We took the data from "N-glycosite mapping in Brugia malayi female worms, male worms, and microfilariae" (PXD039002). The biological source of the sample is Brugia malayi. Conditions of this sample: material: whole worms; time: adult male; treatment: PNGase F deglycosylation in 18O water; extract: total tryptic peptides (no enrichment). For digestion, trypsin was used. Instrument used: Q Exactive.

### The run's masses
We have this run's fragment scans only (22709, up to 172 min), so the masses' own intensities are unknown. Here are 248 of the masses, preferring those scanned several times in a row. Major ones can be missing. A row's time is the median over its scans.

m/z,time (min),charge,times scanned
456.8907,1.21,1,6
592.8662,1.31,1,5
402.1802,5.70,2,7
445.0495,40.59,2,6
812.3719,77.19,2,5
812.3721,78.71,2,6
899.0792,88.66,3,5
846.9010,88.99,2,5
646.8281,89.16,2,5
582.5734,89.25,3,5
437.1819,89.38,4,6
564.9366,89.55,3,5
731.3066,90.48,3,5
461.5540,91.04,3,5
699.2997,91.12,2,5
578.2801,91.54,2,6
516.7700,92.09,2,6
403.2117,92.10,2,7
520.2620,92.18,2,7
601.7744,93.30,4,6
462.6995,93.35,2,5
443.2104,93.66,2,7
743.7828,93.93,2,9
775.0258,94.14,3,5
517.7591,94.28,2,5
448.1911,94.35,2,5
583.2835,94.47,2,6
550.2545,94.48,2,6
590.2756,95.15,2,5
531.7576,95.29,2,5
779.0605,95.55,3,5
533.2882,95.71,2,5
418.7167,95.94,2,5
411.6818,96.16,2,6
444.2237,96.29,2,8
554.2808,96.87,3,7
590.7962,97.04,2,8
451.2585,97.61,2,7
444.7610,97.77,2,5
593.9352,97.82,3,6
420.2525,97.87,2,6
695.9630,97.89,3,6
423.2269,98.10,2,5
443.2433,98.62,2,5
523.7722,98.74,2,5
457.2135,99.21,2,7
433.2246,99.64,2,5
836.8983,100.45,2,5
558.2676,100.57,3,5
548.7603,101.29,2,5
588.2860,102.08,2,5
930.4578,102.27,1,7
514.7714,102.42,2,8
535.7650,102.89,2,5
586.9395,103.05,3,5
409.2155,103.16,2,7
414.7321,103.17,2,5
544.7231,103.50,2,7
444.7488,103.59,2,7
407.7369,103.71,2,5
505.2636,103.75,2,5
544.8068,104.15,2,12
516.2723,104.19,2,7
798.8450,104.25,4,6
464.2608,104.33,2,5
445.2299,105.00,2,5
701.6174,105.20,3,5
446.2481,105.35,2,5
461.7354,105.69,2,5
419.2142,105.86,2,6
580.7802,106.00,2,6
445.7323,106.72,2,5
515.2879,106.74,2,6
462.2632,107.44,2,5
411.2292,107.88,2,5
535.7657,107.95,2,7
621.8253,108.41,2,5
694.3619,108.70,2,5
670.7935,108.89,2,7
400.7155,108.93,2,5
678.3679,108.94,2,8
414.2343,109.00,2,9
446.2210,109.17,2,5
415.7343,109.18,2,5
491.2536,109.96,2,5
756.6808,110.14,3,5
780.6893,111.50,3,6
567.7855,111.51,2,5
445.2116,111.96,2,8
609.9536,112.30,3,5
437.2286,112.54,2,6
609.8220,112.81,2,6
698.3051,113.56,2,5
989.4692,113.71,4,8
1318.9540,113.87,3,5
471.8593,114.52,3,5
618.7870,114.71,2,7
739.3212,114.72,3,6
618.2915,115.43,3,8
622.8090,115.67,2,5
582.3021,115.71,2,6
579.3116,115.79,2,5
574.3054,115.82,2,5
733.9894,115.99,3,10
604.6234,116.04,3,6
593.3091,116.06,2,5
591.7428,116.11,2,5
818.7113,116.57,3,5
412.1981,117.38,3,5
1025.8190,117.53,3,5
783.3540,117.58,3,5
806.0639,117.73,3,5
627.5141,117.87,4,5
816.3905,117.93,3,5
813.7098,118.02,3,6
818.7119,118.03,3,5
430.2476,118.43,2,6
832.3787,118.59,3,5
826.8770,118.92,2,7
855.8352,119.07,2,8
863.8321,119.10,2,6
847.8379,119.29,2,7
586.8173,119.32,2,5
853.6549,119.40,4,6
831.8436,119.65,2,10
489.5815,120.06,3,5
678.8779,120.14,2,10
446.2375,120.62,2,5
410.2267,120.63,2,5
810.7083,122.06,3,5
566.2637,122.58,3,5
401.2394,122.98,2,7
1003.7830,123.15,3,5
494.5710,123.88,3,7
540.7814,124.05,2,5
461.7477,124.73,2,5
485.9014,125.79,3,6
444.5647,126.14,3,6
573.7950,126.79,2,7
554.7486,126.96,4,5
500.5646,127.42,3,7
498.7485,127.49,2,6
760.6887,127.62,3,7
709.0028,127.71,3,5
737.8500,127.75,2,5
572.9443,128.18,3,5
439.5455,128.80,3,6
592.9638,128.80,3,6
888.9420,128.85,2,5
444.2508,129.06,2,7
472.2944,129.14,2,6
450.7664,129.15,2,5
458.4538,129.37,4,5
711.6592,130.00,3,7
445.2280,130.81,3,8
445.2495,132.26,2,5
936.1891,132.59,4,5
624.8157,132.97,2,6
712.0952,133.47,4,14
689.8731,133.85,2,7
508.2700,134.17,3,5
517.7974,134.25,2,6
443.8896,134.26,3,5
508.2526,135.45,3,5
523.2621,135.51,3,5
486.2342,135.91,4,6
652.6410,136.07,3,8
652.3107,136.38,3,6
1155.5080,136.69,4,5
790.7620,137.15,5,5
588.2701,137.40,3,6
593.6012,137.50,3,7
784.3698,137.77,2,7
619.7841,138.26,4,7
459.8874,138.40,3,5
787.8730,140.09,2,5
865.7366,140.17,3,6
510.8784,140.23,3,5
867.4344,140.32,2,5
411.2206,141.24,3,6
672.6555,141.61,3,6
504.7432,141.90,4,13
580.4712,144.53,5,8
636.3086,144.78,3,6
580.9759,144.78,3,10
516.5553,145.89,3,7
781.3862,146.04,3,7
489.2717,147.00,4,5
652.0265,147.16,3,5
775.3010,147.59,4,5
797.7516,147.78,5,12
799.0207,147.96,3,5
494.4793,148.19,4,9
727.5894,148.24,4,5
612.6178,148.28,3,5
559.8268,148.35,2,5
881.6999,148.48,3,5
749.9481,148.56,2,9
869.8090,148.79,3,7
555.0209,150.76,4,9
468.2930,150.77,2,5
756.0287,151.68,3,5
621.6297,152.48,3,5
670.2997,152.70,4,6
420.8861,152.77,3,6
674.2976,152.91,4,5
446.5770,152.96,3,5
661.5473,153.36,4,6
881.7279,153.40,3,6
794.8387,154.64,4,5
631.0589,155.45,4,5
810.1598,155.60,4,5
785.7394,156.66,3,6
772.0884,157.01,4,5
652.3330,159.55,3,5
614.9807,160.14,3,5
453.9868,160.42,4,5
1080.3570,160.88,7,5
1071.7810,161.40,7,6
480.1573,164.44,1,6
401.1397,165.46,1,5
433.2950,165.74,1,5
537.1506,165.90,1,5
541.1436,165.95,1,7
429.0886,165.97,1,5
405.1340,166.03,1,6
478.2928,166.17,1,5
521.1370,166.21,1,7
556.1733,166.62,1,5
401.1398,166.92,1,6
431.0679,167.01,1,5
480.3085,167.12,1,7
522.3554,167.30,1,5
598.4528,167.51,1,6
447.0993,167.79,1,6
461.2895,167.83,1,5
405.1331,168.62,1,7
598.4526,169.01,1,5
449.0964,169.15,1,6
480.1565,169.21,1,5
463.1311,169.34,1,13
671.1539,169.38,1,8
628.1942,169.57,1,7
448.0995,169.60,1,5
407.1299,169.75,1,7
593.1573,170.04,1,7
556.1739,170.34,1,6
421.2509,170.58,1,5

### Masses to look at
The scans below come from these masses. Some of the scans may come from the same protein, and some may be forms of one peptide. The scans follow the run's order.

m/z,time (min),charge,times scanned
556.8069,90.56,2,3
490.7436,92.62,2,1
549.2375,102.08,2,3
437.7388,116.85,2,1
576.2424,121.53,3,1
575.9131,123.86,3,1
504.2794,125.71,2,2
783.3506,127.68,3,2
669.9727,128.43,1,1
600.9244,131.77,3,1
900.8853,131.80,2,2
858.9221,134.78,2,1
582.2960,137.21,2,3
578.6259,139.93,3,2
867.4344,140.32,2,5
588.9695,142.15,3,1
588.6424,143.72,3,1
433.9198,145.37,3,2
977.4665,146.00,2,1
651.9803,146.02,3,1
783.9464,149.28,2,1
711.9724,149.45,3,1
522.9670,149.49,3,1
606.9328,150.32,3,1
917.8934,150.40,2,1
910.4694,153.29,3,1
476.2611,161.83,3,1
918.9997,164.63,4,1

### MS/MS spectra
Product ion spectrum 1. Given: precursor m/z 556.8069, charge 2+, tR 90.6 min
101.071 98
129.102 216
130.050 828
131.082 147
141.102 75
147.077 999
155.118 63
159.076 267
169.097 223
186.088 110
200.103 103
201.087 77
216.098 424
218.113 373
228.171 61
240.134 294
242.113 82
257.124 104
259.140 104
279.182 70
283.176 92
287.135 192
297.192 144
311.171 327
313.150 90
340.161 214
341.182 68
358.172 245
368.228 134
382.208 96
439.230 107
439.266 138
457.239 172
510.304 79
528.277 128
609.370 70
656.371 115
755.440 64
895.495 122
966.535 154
ID: TGGAAVKPAAAAQ, probability 0.99
Identified fragments:
immonium Q: 101.071
y1-NH3: 130.050
a2: 131.082
internal PA-CO: 141.102
y1: 147.077
b2: 159.076
internal PA: 169.097
internal GGA: 186.088
y2-H2O: 200.103
y2-NH3: 201.087
b3: 216.098
y2: 218.113
internal VK: 228.171
internal PAA: 240.134
internal GGAA: 257.124
a4: 259.140
b4: 287.135
internal KPA: 297.192
internal PAAA: 311.171
b5-H2O: 340.161
b5: 358.172
internal KPAA: 368.228
internal PAAAA: 382.208
b6-H2O: 439.230
b6: 457.239
y6: 528.277
y7: 656.371
y8: 755.440
b11: 895.495
b12: 966.535

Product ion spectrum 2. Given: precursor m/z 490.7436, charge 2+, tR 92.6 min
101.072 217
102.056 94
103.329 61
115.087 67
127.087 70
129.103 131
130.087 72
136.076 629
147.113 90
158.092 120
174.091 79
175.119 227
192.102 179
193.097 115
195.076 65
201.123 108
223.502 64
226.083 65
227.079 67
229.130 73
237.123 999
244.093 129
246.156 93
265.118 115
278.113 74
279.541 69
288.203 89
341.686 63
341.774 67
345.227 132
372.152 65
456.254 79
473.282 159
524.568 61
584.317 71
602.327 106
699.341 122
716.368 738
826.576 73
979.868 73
ID: TYNEQVAR, probability 0.99
Identified fragments:
immonium Q: 101.072
immonium E: 102.056
immonium Y: 136.076
y1-NH3: 158.092
y1: 175.119
internal NE-H2O: 226.083
y2-NH3: 229.130
a2: 237.123
internal NE: 244.093
y2: 246.156
b2: 265.118
internal YN: 278.113
y3: 345.227
internal NEQ: 372.152
y4-NH3: 456.254
y4: 473.282
y5-H2O: 584.317
y5: 602.327
y6-NH3: 699.341
y6: 716.368

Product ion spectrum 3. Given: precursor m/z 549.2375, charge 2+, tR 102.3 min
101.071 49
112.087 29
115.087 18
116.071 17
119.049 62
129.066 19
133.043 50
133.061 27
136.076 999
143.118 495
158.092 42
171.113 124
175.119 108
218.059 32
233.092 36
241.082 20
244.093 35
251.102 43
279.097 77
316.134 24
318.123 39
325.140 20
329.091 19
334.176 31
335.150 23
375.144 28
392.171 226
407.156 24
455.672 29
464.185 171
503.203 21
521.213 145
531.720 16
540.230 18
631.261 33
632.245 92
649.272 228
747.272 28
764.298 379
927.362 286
ID: GLYDQEGC[Carbamidomethyl]R, probability 0.99
Identified fragments:
immonium Q: 101.071
immonium R-NH3: 112.087
immonium C(cam): 133.043
immonium Y: 136.076
a2: 143.118
y1-NH3: 158.092
b2: 171.113
y1: 175.119
internal GC[Carbamidomethyl]: 218.059
internal DQ: 244.093
internal YD-CO: 251.102
internal YD: 279.097
y5-H2O++: 316.134
y2-NH3: 318.123
y5++: 325.140
b3: 334.176
y2: 335.150
y3-NH3: 375.144
y3: 392.171
internal YDQ: 407.156
y7-NH3++: 455.672
y7++: 464.185
y4-H2O: 503.203
y4: 521.213
precursor-H2O++: 540.230
y5-H2O: 631.261
y5-NH3: 632.245
y5: 649.272
y6-NH3: 747.272
y6: 764.298
y7: 927.362

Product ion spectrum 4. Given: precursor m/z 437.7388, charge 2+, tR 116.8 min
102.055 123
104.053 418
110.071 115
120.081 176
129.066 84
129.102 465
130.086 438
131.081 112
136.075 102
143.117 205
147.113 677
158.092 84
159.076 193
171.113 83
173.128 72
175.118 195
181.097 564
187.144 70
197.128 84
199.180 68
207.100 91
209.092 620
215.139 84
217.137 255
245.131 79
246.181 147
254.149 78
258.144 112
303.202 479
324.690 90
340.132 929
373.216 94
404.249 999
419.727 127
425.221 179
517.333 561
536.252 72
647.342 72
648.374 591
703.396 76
ID: EPMLTGVK, probability 0.99
Identified fragments:
a1: 102.055
immonium M: 104.053
y1-H2O: 129.102
y1-NH3: 130.086
internal TG-CO: 131.081
y1: 147.113
internal TG: 159.076
internal LT-CO: 187.144
internal LT-H2O: 197.128
b2-H2O: 209.092
internal LT: 215.139
internal ML-CO: 217.137
internal ML: 245.131
y2: 246.181
internal TGV: 258.144
y3: 303.202
y6++: 324.690
b3-H2O: 340.132
y7++: 373.216
y4: 404.249
y5: 517.333
y6: 648.374

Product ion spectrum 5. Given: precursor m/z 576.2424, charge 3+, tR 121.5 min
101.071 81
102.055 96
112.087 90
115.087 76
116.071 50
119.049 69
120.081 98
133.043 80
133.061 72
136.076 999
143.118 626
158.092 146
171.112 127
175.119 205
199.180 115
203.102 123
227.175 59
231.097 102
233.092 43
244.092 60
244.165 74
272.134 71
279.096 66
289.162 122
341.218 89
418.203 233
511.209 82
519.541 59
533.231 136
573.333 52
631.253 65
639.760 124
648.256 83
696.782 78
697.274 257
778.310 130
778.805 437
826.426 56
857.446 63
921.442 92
Compared with scan 3, this peptide measures about 629.24 Da heavier. Recurring here: that scan's b2 and y1. Shifted by that mass, divided by the ion's charge: that scan's y5++ to 639.760 (y11++ here), y7++ to 778.805 (y13++ here).
ID: GLYDQEGC[Carbamidomethyl]RN[Deamidated]DEGGR, probability 0.99
Identified fragments:
immonium Q: 101.071
immonium E: 102.055
immonium R-NH3: 112.087
immonium C(cam): 133.043
immonium Y: 136.076
a2: 143.118
y1-NH3: 158.092
b2: 171.112
y1: 175.119
internal DQ: 244.092
y3-NH3: 272.134
internal YD: 279.096
y3: 289.162
y4: 418.203
y9++: 511.209
y13+++: 519.541
y5: 533.231
y11++: 639.760
y6: 648.256
y12++: 697.274
y13++: 778.805

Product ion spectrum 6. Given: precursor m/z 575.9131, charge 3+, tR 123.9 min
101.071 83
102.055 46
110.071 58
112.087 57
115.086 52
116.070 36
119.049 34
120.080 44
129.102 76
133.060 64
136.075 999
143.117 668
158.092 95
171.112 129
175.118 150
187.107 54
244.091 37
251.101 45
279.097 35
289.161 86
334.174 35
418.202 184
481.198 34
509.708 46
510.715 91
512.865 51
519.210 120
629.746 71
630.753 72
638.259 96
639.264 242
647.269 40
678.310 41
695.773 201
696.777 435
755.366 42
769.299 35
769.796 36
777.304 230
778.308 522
Relative to scan 5, the neutral mass is about 0.99 Da lighter. Recurring here: scan 5's b2, y1, y3 and y4. Shifted by that mass, divided by the ion's charge: scan 5's y6 to 647.269, y9++ to 510.715, y11++ to 639.264, y12++ to 696.777, y13++ to 778.308.
ID: GLYDQEGC[Carbamidomethyl]RNDEGGR, probability 0.99
Identified fragments:
immonium Q: 101.071
immonium E: 102.055
immonium R-NH3: 112.087
immonium Y: 136.075
a2: 143.117
y1-NH3: 158.092
b2: 171.112
y1: 175.118
internal DQ: 244.091
internal YD-CO: 251.101
internal YD: 279.097
y3: 289.161
b3: 334.174
y4: 418.202
y9++: 510.715
y13+++: 519.210
y11-NH3++: 630.753
y11++: 639.264
y6: 647.269
y12++: 696.777
y13-H2O++: 769.299
y13-NH3++: 769.796
y13++: 778.308

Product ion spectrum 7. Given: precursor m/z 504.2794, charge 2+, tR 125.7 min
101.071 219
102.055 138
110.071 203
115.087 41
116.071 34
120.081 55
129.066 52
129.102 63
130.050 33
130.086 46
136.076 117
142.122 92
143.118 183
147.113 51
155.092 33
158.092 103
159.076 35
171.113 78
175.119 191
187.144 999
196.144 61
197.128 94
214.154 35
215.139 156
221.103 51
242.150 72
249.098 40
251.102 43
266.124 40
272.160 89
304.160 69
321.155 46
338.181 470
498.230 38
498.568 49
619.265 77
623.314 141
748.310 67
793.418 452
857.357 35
ID: TIGIAVDYR, probability 0.99
Identified fragments:
immonium Y: 136.076
internal IG-CO: 143.118
y1-NH3: 158.092
internal IG: 171.113
y1: 175.119
a2: 187.144
b2-H2O: 197.128
b2: 215.139
internal GIA: 242.150
b3: 272.160
y2-NH3: 321.155
y2: 338.181
y5: 623.314
y7: 793.418

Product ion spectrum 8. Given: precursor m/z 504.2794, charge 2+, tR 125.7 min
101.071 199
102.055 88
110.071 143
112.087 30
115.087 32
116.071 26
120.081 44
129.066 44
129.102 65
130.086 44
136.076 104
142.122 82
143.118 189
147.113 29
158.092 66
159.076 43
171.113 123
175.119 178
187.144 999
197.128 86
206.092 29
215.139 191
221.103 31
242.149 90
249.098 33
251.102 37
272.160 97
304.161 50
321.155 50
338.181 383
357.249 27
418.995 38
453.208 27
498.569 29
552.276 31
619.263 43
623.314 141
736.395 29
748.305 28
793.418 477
Same precursor as scan 7 and at about the same time. Recurring here: that scan's b2, b3, y1, y2, y5 and y7.
ID: TIGIAVDYR, probability 0.99
Identified fragments:
immonium R-NH3: 112.087
immonium Y: 136.076
internal IG-CO: 143.118
y1-NH3: 158.092
internal IG: 171.113
y1: 175.119
a2: 187.144
b2-H2O: 197.128
b2: 215.139
internal GIA: 242.149
b3: 272.160
y2-NH3: 321.155
y2: 338.181
y3: 453.208
y4: 552.276
y5: 623.314
y6: 736.395
y7: 793.418

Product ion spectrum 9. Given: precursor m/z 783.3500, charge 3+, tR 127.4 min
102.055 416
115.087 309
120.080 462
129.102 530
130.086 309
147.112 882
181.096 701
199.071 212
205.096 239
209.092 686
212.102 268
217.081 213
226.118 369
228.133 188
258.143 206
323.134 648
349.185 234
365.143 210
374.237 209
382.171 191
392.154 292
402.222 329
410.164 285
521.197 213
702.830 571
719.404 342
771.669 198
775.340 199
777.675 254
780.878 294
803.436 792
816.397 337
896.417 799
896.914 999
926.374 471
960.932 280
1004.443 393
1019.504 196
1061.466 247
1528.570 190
ID: EPNSEC[Carbamidomethyl]ARPQC[Carbamidomethyl]SEPQGFGAVK, probability 0.99
Identified fragments:
a1: 102.055
immonium F: 120.080
y1-H2O: 129.102
y1-NH3: 130.086
y1: 147.112
internal SE-H2O: 199.071
internal GF: 205.096
b2-H2O: 209.092
internal PN: 212.102
internal SE: 217.081
internal PQ: 226.118
internal GAV: 228.133
b3-H2O: 323.134
y4: 374.237
y8++: 402.222
b4-H2O: 410.164
y13++: 702.830
precursor-NH3+++: 777.675
y14++: 780.878
y8: 803.436
y15++: 816.397
y16++: 896.417
y16++ 13C: 896.914
b8-H2O: 926.374
y17++: 960.932
y18++: 1004.443
y10: 1019.504
y19++: 1061.466
b13-NH3: 1528.570

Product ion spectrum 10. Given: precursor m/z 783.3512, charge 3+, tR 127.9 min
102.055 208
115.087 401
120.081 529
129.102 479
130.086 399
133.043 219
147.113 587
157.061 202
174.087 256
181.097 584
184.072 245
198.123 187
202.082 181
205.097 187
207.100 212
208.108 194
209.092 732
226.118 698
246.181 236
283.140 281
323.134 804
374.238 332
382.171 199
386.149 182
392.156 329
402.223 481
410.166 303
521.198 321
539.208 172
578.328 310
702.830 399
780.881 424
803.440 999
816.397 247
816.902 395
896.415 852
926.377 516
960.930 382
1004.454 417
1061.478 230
The same precursor as scan 9. The peaks in common include that scan's y8++, y13++, y14++, y15++, y16++, y17++, y18++ and y19++.
ID: EPNSEC[Carbamidomethyl]ARPQC[Carbamidomethyl]SEPQGFGAVK, probability 0.99
Identified fragments:
a1: 102.055
immonium F: 120.081
y1-H2O: 129.102
y1-NH3: 130.086
immonium C(cam): 133.043
y1: 147.113
internal NS-CO: 174.087
internal NS-H2O: 184.072
internal PQ-CO: 198.123
internal NS: 202.082
internal GF: 205.097
b2-H2O: 209.092
internal PQ: 226.118
y2: 246.181
internal PQG: 283.140
b3-H2O: 323.134
y4: 374.238
internal PQC[Carbamidomethyl]: 386.149
y8++: 402.223
b4-H2O: 410.166
b5-H2O: 539.208
y6: 578.328
y13++: 702.830
y14++: 780.881
y8: 803.440
y15++: 816.397
y15++ 13C: 816.902
y16++: 896.415
b8-H2O: 926.377
y17++: 960.930
y18++: 1004.454
y19++: 1061.478

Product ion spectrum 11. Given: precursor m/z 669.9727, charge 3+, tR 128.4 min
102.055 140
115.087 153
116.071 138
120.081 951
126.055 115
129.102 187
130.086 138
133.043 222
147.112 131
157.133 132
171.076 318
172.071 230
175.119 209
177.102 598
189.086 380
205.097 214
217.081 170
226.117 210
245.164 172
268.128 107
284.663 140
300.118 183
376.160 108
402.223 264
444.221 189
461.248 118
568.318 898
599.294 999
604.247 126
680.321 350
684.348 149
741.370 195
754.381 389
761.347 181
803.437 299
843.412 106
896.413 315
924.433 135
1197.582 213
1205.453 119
Relative to scan 9, this peptide measures about 340.13 Da lighter. The peaks in common include that scan's y1, y8, y8++ and y16++.
ID: SEC[Carbamidomethyl]ARPQC[Carbamidomethyl]SEPQGFGAVK, probability 0.60
Identified fragments:
immonium E: 102.055
immonium F: 120.081
y1-H2O: 129.102
y1-NH3: 130.086
immonium C(cam): 133.043
y1: 147.112
a2: 189.086
b2: 217.081
y8++: 402.223
b5: 604.247
y8: 803.437
y16++: 896.413
b10: 1205.453

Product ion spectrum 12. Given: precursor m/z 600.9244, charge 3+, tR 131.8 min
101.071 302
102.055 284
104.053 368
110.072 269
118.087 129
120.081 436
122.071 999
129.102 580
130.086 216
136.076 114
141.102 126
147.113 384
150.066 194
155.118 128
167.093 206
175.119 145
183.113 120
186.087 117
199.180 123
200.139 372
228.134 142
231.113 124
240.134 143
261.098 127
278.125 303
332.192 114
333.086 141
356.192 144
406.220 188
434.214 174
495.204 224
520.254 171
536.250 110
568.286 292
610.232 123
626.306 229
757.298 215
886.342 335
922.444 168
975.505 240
ID: NIQAEEMVEFDC[Carbamidomethyl]GMK, probability 0.99
Identified fragments:
immonium Q: 101.071
immonium E: 102.055
immonium M: 104.053
immonium F: 120.081
y1-H2O: 129.102
y1-NH3: 130.086
y1: 147.113
a2: 200.139
b2: 228.134
internal DC[Carbamidomethyl]G: 333.086
b3: 356.192
y4: 495.204
y5: 610.232
y6: 757.298
y7: 886.342

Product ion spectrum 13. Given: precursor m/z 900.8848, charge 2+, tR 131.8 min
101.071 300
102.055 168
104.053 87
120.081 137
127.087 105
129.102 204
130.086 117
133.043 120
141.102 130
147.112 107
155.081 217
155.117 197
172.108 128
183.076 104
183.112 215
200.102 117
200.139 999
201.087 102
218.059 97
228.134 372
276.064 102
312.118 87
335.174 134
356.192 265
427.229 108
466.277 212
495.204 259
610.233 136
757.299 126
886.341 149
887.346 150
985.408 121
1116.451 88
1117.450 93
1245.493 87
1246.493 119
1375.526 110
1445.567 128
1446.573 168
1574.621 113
The same neutral mass as scan 12, in a different charge state and at about the same time. The peaks in common include that scan's b2, b3, y1, y4, y5, y6 and y7.
ID: NIQAEEMVEFDC[Carbamidomethyl]GMK, probability 0.99
Identified fragments:
immonium Q: 101.071
immonium E: 102.055
immonium M: 104.053
immonium F: 120.081
y1-H2O: 129.102
y1-NH3: 130.086
immonium C(cam): 133.043
y1: 147.112
internal QA-CO: 172.108
internal AE-H2O: 183.076
internal QA: 200.102
a2: 200.139
internal AE: 201.087
internal C[Carbamidomethyl]G: 218.059
b2: 228.134
internal DC[Carbamidomethyl]: 276.064
y3: 335.174
b3: 356.192
b4: 427.229
y4: 495.204
y5: 610.233
y6: 757.299
y7: 886.341
y7 13C: 887.346
y8: 985.408
y9: 1116.451
y9 13C: 1117.450
y10: 1245.493
y10 13C: 1246.493
y12: 1445.567
y12 13C: 1446.573

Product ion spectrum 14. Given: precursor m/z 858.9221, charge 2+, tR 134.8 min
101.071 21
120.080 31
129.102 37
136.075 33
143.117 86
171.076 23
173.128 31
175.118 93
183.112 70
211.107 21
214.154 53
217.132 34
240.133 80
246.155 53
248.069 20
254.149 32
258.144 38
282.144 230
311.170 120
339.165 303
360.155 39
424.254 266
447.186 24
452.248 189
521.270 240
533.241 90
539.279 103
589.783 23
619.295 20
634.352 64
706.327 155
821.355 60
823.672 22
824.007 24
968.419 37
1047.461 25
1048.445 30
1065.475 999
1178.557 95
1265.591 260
ID: [Gln->pyro-Glu]-QVAGISLPFDSC[Carbamidomethyl]NVAR, probability 0.99
Identified fragments:
immonium Q: 101.071
immonium F: 120.080
y1: 175.118
a2: 183.112
b2: 211.107
internal GIS-H2O: 240.133
y2: 246.155
internal SC[Carbamidomethyl]: 248.069
a3: 254.149
internal GIS: 258.144
b3: 282.144
a4: 311.170
b4: 339.165
internal PFD: 360.155
a5: 424.254
internal PFDS: 447.186
b5: 452.248
b6-H2O: 521.270
y9++: 533.241
b6: 539.279
y10++: 589.783
y5: 619.295
b7-H2O: 634.352
y6: 706.327
y7: 821.355
y8: 968.419
y9-H2O: 1047.461
y9-NH3: 1048.445
y9: 1065.475
y10: 1178.557
y11: 1265.591

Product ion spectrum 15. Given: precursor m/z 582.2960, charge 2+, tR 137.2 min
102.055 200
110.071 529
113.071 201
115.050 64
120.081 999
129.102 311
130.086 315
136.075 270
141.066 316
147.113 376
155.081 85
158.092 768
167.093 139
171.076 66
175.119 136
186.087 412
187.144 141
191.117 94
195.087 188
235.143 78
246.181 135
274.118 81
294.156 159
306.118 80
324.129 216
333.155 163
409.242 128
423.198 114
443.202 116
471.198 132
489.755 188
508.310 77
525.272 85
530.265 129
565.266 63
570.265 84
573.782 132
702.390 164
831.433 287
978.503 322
ID: NAFEGHVYVK, probability 0.99
Identified fragments:
immonium E: 102.055
immonium H: 110.071
immonium F: 120.081
y1-H2O: 129.102
y1-NH3: 130.086
immonium Y: 136.075
y1: 147.113
a2: 158.092
internal GH-CO: 167.093
b2: 186.087
internal GH: 195.087
y2: 246.181
internal GHV: 294.156
internal EGH-H2O: 306.118
internal EGH: 324.129
b3: 333.155
y3: 409.242
internal EGHV: 423.198
internal FEGH: 471.198
y8++: 489.755
y4: 508.310
y9++: 525.272
precursor-NH3++: 573.782
y6: 702.390
y7: 831.433
y8: 978.503

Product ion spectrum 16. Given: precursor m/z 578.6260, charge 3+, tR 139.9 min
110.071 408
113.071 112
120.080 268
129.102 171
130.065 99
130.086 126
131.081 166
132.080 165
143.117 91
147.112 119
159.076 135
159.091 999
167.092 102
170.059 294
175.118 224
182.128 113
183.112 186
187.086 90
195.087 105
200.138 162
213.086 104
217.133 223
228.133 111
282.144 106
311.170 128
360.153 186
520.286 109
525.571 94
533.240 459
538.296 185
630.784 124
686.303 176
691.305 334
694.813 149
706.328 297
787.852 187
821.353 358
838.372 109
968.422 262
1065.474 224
Compared with scan 14, this peptide measures about 17.03 Da heavier. The peaks in common include that scan's y1, y6, y7, y8, y9 and y9++. Shifted by that mass: that scan's b2 to 228.133.
ID: QVAGISLPFDSC[Carbamidomethyl]NVAR, probability 0.90
Identified fragments:
immonium F: 120.080
y1: 175.118
a2: 200.138
b2: 228.133
b3-NH3: 282.144
internal PFD: 360.153
y9++: 533.240
b6-H2O: 538.296
y6: 706.328
y7: 821.353
y8: 968.422
y9: 1065.474

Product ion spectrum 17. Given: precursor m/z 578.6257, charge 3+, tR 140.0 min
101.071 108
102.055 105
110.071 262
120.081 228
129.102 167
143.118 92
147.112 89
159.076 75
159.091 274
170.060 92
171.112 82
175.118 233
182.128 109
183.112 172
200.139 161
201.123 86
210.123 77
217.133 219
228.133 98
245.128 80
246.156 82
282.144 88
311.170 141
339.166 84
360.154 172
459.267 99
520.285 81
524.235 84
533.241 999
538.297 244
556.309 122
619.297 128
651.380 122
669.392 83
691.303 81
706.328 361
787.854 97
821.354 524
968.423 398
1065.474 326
The same precursor as scan 16 and at about the same time. Shared peaks include that scan's b2, y1, y6, y7, y8, y9 and y9++.
ID: QVAGISLPFDSC[Carbamidomethyl]NVAR, probability 0.99
Identified fragments:
a1: 101.071
immonium F: 120.081
internal VA-CO: 143.118
internal VA: 171.112
y1: 175.118
internal IS-H2O: 183.112
a2: 200.139
internal IS: 201.123
b2-H2O: 210.123
internal PF-CO: 217.133
b2: 228.133
internal PF: 245.128
y2: 246.156
b3-NH3: 282.144
b4-NH3: 339.166
internal PFD: 360.154
y4: 459.267
y9-H2O++: 524.235
y9++: 533.241
b6-H2O: 538.297
b6: 556.309
y5: 619.297
b7-H2O: 651.380
b7: 669.392
y6: 706.328
y7: 821.354
y8: 968.423
y9: 1065.474

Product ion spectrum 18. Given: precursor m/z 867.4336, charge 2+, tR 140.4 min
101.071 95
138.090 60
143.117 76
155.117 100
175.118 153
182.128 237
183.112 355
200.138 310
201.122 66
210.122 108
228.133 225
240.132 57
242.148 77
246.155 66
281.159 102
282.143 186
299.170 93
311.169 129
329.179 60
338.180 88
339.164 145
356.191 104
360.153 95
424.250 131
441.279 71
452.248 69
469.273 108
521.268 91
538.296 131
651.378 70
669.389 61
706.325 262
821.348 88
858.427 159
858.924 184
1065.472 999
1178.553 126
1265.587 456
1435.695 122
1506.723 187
The same neutral mass as scan 17, in a different charge state and at about the same time. The peaks in common include that scan's b2, b7, y1, y2, y6, y7 and y9.
ID: QVAGISLPFDSC[Carbamidomethyl]NVAR, probability 0.99
Identified fragments:
a1: 101.071
y1: 175.118
internal IS-H2O: 183.112
a2: 200.138
internal IS: 201.122
b2-H2O: 210.122
b2: 228.133
internal AGI: 242.148
y2: 246.155
b3-H2O: 281.159
b3-NH3: 282.143
b3: 299.170
internal AGIS: 329.179
b4-H2O: 338.180
b4-NH3: 339.164
b4: 356.191
internal PFD: 360.153
a5: 441.279
b5-NH3: 452.248
b5: 469.273
b6-H2O: 538.296
b7-H2O: 651.378
b7: 669.389
y6: 706.325
y7: 821.348
precursor-H2O++: 858.427
precursor-NH3++: 858.924
y9: 1065.472
y10: 1178.553
y11: 1265.587
y13: 1435.695
y14: 1506.723

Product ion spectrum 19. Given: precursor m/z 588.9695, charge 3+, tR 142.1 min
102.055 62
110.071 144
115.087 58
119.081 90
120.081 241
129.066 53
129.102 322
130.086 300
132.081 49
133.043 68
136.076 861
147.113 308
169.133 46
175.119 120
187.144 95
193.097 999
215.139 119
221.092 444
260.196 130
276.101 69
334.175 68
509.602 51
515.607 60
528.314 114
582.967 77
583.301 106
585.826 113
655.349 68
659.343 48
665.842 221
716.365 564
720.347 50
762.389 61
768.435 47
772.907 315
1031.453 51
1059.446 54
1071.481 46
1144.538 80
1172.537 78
ID: GYLTC[Carbamidomethyl]N[Deamidated]GRPESGVLIK, probability 0.98
Identified fragments:
immonium E: 102.055
y1-H2O: 129.102
y1-NH3: 130.086
immonium C(cam): 133.043
immonium Y: 136.076
y1: 147.113
y3++: 187.144
a2: 193.097
internal LT: 215.139
b2: 221.092
y2: 260.196
b3: 334.175
y14+++: 515.607
y10++: 528.314
precursor-H2O+++: 582.967
precursor-H2O+++ 13C: 583.301
y11++: 585.826
y12++: 665.842
y13++: 716.365
y14++: 772.907

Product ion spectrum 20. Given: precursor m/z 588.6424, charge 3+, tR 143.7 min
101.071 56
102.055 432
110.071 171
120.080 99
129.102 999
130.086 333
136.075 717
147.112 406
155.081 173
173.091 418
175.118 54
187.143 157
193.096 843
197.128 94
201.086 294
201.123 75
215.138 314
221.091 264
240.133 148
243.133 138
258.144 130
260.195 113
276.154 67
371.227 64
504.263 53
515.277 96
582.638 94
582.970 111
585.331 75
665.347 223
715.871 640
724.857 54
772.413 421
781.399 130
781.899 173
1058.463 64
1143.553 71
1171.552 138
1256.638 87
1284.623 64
Against scan 19, the neutral mass is about 0.98 Da lighter. The peaks in common include scan 19's b2, y1, y2 and y3++. Moved by the same mass, divided by the ion's charge: that scan's y11++ to 585.331, y12++ to 665.347, y13++ to 715.871, y14++ to 772.413, y14+++ to 515.277.
ID: GYLTC[Carbamidomethyl]NGRPESGVLIK, probability 0.90
Identified fragments:
immonium E: 102.055
y1-H2O: 129.102
y1-NH3: 130.086
immonium Y: 136.075
y1: 147.112
y3++: 187.143
a2: 193.096
internal LT-H2O: 197.128
internal LT: 215.138
b2: 221.091
y2: 260.195
y14+++: 515.277
precursor-H2O+++: 582.638
precursor-H2O+++ 13C: 582.970
y11++: 585.331
y12++: 665.347
y13++: 715.871
y14++: 772.413

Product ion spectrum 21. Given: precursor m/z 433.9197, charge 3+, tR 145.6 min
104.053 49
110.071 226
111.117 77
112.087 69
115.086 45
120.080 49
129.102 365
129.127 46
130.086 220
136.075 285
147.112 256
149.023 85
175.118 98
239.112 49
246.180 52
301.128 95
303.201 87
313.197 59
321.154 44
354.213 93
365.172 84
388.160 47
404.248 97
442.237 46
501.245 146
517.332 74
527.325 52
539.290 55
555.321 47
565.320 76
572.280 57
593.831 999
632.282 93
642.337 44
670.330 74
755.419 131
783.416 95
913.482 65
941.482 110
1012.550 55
Compared with scan 4, this peptide measures about 425.27 Da heavier. Recurring here: that scan's y1, y2, y3, y4 and y5.
ID: IGVREPMLTGVK, probability 0.99
Identified fragments:
immonium M: 104.053
immonium R-NH3: 112.087
y1-H2O: 129.102
y1-NH3: 130.086
y1: 147.112
y2: 246.180
y3: 303.201
internal GVR: 313.197
y4: 404.248
internal GVRE: 442.237
y5: 517.332
a5: 527.325
b5: 555.321
y10++: 565.320
y11++: 593.831
a7: 755.419
b7: 783.416
y9-H2O: 1012.550

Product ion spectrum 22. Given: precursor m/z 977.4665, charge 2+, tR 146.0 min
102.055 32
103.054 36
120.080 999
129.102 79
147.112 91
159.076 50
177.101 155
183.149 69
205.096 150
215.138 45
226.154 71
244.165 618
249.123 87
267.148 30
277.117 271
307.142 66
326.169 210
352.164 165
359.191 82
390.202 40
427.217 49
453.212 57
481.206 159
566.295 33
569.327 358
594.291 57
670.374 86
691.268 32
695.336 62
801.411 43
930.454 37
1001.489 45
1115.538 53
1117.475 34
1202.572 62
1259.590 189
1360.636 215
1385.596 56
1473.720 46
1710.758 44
ID: GFFEITGSNAEMTPIDPK, probability 0.99
Identified fragments:
immonium E: 102.055
immonium F: 120.080
y1-H2O: 129.102
y1: 147.112
internal TG: 159.076
a2: 177.101
b2: 205.096
internal IT: 215.138
y2-H2O: 226.154
y2: 244.165
internal FE-CO: 249.123
internal FE: 277.117
internal PID: 326.169
b3: 352.164
y3: 359.191
internal FEI: 390.202
internal TPID: 427.217
a4: 453.212
b4: 481.206
a5: 566.295
y5: 569.327
b5: 594.291
y6: 670.374
b6: 695.336
y7: 801.411
y8: 930.454
y9: 1001.489
y10: 1115.538
y11: 1202.572
y12: 1259.590
y13: 1360.636
b13: 1385.596
y14: 1473.720
b16: 1710.758

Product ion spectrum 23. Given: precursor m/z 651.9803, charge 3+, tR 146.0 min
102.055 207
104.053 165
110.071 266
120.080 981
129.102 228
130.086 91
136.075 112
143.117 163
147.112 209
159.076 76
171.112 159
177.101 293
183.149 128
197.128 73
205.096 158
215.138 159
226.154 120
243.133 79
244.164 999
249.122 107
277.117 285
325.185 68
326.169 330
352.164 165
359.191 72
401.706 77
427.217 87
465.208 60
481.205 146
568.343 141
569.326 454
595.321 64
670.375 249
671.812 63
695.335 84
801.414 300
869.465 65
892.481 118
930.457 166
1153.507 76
The same neutral mass as scan 22, at another charge and at about the same time. Shared peaks include scan 22's b6, y1, y2, y3, y5, y6, y7 and y8.
ID: GFFEITGSNAEMTPIDPK, probability 0.99
Identified fragments:
immonium E: 102.055
immonium M: 104.053
immonium F: 120.080
y1-H2O: 129.102
y1-NH3: 130.086
y1: 147.112
internal TG: 159.076
a2: 177.101
internal IT-H2O: 197.128
b2: 205.096
internal IT: 215.138
y2-H2O: 226.154
internal EI: 243.133
y2: 244.164
internal FE-CO: 249.122
internal FE: 277.117
internal PID: 326.169
b3: 352.164
y3: 359.191
internal TPID: 427.217
b4: 481.205
y5: 569.326
y6: 670.375
y13-H2O++: 671.812
b6: 695.335
y7: 801.414
y8: 930.457
b11: 1153.507

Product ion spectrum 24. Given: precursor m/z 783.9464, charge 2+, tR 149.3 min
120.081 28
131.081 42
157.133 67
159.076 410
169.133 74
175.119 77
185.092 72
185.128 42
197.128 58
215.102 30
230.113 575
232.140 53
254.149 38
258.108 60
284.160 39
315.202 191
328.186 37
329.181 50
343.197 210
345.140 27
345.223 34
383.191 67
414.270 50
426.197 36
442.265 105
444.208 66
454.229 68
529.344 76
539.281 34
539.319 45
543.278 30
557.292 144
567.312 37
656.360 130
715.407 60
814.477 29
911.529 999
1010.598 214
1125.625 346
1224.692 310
ID: TGAIVDVPVGEALLGR, probability 0.99
Identified fragments:
a2: 131.081
internal AI-CO: 157.133
b2: 159.076
internal VP-CO: 169.133
y1: 175.119
internal AI: 185.128
internal VP: 197.128
internal VD: 215.102
b3: 230.113
y2: 232.140
internal PVG: 254.149
internal GEA: 258.108
a4: 315.202
internal IVD: 328.186
b4: 343.197
y3: 345.223
internal PVGE: 383.191
a5: 414.270
b5: 442.265
internal PVGEA: 454.229
y5: 529.344
b6-H2O: 539.281
b6: 557.292
internal PVGEAL: 567.312
b7: 656.360
y7: 715.407
y8: 814.477
y9: 911.529
y10: 1010.598
y11: 1125.625
y12: 1224.692

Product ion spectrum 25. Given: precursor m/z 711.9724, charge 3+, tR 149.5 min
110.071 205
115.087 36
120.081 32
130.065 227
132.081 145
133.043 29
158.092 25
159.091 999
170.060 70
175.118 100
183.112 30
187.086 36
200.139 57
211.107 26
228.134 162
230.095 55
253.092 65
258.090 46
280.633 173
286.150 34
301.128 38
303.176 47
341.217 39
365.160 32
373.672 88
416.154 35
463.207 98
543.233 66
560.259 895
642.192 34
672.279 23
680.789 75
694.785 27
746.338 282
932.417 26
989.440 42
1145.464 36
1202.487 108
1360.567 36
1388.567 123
ID: INIYHDC[Carbamidomethyl]NDGWWPC[Carbamidomethyl]QR, probability 0.99
Identified fragments:
immonium H: 110.071
immonium C(cam): 133.043
y1-NH3: 158.092
immonium W: 159.091
y1: 175.118
a2: 200.139
b2-NH3: 211.107
b2: 228.134
internal PC[Carbamidomethyl]-CO: 230.095
internal HD: 253.092
internal PC[Carbamidomethyl]: 258.090
y4++: 280.633
y2-NH3: 286.150
internal YH: 301.128
y2: 303.176
b3: 341.217
y5-NH3++: 365.160
y5++: 373.672
internal YHD: 416.154
y3: 463.207
y4-NH3: 543.233
y4: 560.259
b11++: 694.785
y5: 746.338
y6: 932.417
y7: 989.440
b9: 1145.464
b10: 1202.487
a11: 1360.567
b11: 1388.567

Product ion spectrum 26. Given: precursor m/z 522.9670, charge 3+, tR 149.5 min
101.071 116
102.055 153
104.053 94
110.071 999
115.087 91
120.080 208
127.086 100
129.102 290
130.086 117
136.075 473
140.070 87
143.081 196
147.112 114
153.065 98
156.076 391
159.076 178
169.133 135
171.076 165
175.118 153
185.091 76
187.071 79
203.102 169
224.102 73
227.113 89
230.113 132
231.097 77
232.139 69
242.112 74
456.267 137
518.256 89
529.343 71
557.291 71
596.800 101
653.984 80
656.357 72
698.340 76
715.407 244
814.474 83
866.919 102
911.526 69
The same neutral mass as scan 24, at another charge and at about the same time. The peaks in common include that scan's b6, b7, y1, y2, y5, y7, y8 and y9.
ID: TGAIVDVPVGEALLGR, probability 0.99
Identified fragments:
immonium E: 102.055
b2: 159.076
y1: 175.118
b3: 230.113
y2: 232.139
y9++: 456.267
y5: 529.343
b6: 557.291
b7: 656.357
y7: 715.407
y8: 814.474
y9: 911.526

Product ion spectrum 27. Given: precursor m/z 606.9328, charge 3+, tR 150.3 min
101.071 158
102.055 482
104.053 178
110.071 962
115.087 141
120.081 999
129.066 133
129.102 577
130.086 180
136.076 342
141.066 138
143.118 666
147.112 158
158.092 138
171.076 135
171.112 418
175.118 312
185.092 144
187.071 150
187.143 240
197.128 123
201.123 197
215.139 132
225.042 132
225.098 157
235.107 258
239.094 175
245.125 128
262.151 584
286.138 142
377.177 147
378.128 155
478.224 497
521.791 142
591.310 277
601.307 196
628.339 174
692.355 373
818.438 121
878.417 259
ID: GLDFDDFMGETITDSR, probability 0.99
Identified fragments:
immonium E: 102.055
immonium M: 104.053
immonium F: 120.081
a2: 143.118
y1-NH3: 158.092
b2: 171.112
y1: 175.118
internal GE: 187.071
internal TI-CO: 187.143
internal TI-H2O: 197.128
internal TI: 215.139
y2-NH3: 245.125
y2: 262.151
b3: 286.138
y3: 377.177
internal DFD: 378.128
y4: 478.224
y5: 591.310
y6: 692.355
y8: 878.417

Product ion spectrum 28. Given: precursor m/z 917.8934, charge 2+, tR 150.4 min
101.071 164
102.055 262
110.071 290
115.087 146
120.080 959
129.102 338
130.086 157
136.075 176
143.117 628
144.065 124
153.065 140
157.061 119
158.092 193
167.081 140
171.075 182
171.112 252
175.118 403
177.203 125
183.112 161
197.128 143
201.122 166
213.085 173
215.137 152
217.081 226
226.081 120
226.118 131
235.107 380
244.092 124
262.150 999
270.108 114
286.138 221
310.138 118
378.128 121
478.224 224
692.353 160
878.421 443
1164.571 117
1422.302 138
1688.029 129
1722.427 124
Against scan 27, the neutral mass is about 16.00 Da heavier. Shared peaks include that scan's b2, b3, y1, y2, y4, y6 and y8.
ID: GLDFDDFM[Oxidation]GETITDSR, probability 0.90
Identified fragments:
immonium E: 102.055
immonium F: 120.080
a2: 143.117
y1-NH3: 158.092
b2: 171.112
y1: 175.118
internal TI-H2O: 197.128
internal TI: 215.137
internal TD: 217.081
y2: 262.150
b3: 286.138
internal DFD: 378.128
y4: 478.224
y6: 692.353
y8: 878.421

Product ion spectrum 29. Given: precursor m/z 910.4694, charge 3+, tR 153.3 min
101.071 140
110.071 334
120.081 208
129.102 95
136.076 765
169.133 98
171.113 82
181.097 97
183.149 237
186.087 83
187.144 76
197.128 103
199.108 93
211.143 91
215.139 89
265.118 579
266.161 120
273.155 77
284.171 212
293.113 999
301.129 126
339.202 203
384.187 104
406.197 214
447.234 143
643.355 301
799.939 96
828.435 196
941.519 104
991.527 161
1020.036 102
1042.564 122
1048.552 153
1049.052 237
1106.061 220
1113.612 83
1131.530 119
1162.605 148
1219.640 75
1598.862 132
ID: YEILDGGPTGQPIQFATIGQPVYHK, probability 0.99
Identified fragments:
immonium Q: 101.071
immonium H: 110.071
immonium F: 120.081
y1-H2O: 129.102
immonium Y: 136.076
internal PV-CO: 169.133
internal IG: 171.113
internal PT-H2O: 181.097
internal PI-CO: 183.149
internal GQ: 186.087
internal TI-CO: 187.144
internal PV: 197.128
internal PT: 199.108
internal PI: 211.143
internal TI: 215.139
a2: 265.118
y2-H2O: 266.161
y2: 284.171
b2: 293.113
internal YH: 301.129
internal QPI: 339.202
internal PTGQ: 384.187
b3: 406.197
y3: 447.234
y5: 643.355
y14++: 799.939
y7: 828.435
y8: 941.519
y18++: 991.527
y19++: 1020.036
y9: 1042.564
y20++: 1048.552
y20++ 13C: 1049.052
y21++: 1106.061
y10: 1113.612
b11: 1131.530
y22++: 1162.605
y14: 1598.862

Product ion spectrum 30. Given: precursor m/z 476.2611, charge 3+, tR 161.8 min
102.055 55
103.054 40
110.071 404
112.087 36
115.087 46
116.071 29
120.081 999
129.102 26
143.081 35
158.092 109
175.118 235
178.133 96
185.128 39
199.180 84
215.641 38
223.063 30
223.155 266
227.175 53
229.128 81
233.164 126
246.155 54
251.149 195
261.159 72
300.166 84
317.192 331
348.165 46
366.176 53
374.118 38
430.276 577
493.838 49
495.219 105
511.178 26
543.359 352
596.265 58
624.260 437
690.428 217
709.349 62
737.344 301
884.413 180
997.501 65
ID: HIDEEIFLIAAR, probability 0.99
Identified fragments:
immonium E: 102.055
immonium H: 110.071
immonium R-NH3: 112.087
internal AA-CO: 115.087
immonium F: 120.081
internal AA: 143.081
y1-NH3: 158.092
y1: 175.118
internal IA: 185.128
internal LI-CO: 199.180
y4++: 215.641
a2: 223.155
internal LI: 227.175
y2-NH3: 229.128
internal IF-CO: 233.164
y2: 246.155
b2: 251.149
internal IF: 261.159
y3-NH3: 300.166
y3: 317.192
b3-H2O: 348.165
b3: 366.176
internal DEE: 374.118
y4: 430.276
b4: 495.219
y5: 543.359
a5: 596.265
b5: 624.260
y6: 690.428
a6: 709.349
b6: 737.344
b7: 884.413
b8: 997.501

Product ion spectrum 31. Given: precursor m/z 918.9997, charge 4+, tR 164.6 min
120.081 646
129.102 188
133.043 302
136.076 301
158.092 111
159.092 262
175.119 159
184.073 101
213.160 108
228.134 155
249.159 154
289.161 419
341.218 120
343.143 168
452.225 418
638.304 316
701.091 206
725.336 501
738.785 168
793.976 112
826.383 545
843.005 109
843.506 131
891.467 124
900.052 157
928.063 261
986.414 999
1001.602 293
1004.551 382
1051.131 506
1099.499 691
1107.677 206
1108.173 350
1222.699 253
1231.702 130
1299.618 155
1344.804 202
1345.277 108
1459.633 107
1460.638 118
ID: YLSSNRGIIKIVQIVLGFVIC[Carbamidomethyl]SLLC[Carbamidomethyl]TSWYGGR, probability 0.99
Identified fragments:
immonium F: 120.081
immonium C(cam): 133.043
immonium Y: 136.076
y1-NH3: 158.092
immonium W: 159.092
y1: 175.119
internal IV: 213.160
internal VQ: 228.134
a2: 249.159
y3: 289.161
internal IVQ: 341.218
y4: 452.225
y5: 638.304
b19+++: 701.091
y6: 725.336
b20+++: 738.785
y7: 826.383
b15++: 843.005
b15++ 13C: 843.506
b8: 891.467
b17++: 928.063
y8: 986.414
b18++: 1001.602
b9: 1004.551
b19++: 1051.131
y9: 1099.499
b20++: 1107.677
b20++ 13C: 1108.173
b22-NH3++: 1222.699
y11: 1299.618
b12: 1344.804
y12: 1459.633
y12 13C: 1460.638

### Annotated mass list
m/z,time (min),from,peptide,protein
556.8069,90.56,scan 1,TGGAAVKPAAAAQ,Bm5273 (A0A0I9R321)
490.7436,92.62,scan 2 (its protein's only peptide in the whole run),TYNEQVAR,Mitochondrial fission 1 protein (A0A0H5S2I6) (rests on one peptide)
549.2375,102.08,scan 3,GLYDQEGC[Carbamidomethyl]R,Bm5273 (A0A0I9R321)
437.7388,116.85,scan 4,EPMLTGVK,ATP synthase subunit alpha (A0A0K0IZ73)
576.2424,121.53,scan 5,GLYDQEGC[Carbamidomethyl]RN[Deamidated]DEGGR,Bm5273 (A0A0I9R321)
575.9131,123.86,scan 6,GLYDQEGC[Carbamidomethyl]RNDEGGR,Bm5273 (A0A0I9R321)
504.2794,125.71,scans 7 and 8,TIGIAVDYR,bma-rpl-13
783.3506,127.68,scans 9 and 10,EPNSEC[Carbamidomethyl]ARPQC[Carbamidomethyl]SEPQGFGAVK,Bm5273 (A0A0I9R321)
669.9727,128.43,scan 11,SEC[Carbamidomethyl]ARPQC[Carbamidomethyl]SEPQGFGAVK (uncertain),"Bm5273 (A0A0I9R321), if the peptide is right"
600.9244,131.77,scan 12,NIQAEEMVEFDC[Carbamidomethyl]GMK,ATP synthase subunit alpha (A0A0K0IZ73)
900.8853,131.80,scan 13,NIQAEEMVEFDC[Carbamidomethyl]GMK,ATP synthase subunit alpha (A0A0K0IZ73)
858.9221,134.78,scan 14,[Gln->pyro-Glu]-QVAGISLPFDSC[Carbamidomethyl]NVAR,Bm5273 (A0A0I9R321)
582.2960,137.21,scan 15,NAFEGHVYVK,Bm5273 (A0A0I9R321)
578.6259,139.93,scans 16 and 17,QVAGISLPFDSC[Carbamidomethyl]NVAR,Bm5273 (A0A0I9R321)
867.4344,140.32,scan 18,QVAGISLPFDSC[Carbamidomethyl]NVAR,Bm5273 (A0A0I9R321)
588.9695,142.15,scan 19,GYLTC[Carbamidomethyl]N[Deamidated]GRPESGVLIK,bma-ttr-5.1
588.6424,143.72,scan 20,GYLTC[Carbamidomethyl]NGRPESGVLIK,bma-ttr-5.1
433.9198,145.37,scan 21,IGVREPMLTGVK,ATP synthase subunit alpha (A0A0K0IZ73)
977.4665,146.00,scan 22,GFFEITGSNAEMTPIDPK,bma-ttr-5.1
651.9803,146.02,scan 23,GFFEITGSNAEMTPIDPK,bma-ttr-5.1
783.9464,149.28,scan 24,TGAIVDVPVGEALLGR,ATP synthase subunit alpha (A0A0K0IZ73)
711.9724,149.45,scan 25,INIYHDC[Carbamidomethyl]NDGWWPC[Carbamidomethyl]QR,bma-ttr-5.1
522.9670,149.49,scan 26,TGAIVDVPVGEALLGR,ATP synthase subunit alpha (A0A0K0IZ73)
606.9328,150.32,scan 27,GLDFDDFMGETITDSR,bma-ttr-5.1
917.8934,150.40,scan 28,GLDFDDFM[Oxidation]GETITDSR,bma-ttr-5.1
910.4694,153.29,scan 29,YEILDGGPTGQPIQFATIGQPVYHK,Bm5273 (A0A0I9R321)
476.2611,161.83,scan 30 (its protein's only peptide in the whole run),HIDEEIFLIAAR,Bma-men-1.1 (rests on one peptide)
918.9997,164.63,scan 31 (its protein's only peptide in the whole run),YLSSNRGIIKIVQIVLGFVIC[Carbamidomethyl]SLLC[Carbamidomethyl]TSWYGGR,Bm5121 (A0A0I9N4X4) (rests on one peptide)

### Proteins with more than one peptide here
- Scans 1, 3, 5, 6, 9, 10, 14, 15, 16, 17, 18 and 29: 7 peptides of Bm5273 (Bm5273, A0A0I9R321). These scans cover residues 45-85, 154-178 and 259-292 of its 386 residues. Scan 11 may belong here too.
- Scans 4, 12, 13, 21, 24 and 26: 4 peptides of ATP synthase subunit alpha (Bm13837, A0A0K0IZ73). These scans cover residues 72-86, 117-132 and 166-177 of its 536 residues.
- Scans 19, 20, 22, 23, 25, 27 and 28: 4 peptides of Bm2684 (bma-ttr-5.1, A0A0K0J707). These scans cover residues 34-49 and 56-105 of its 146 residues.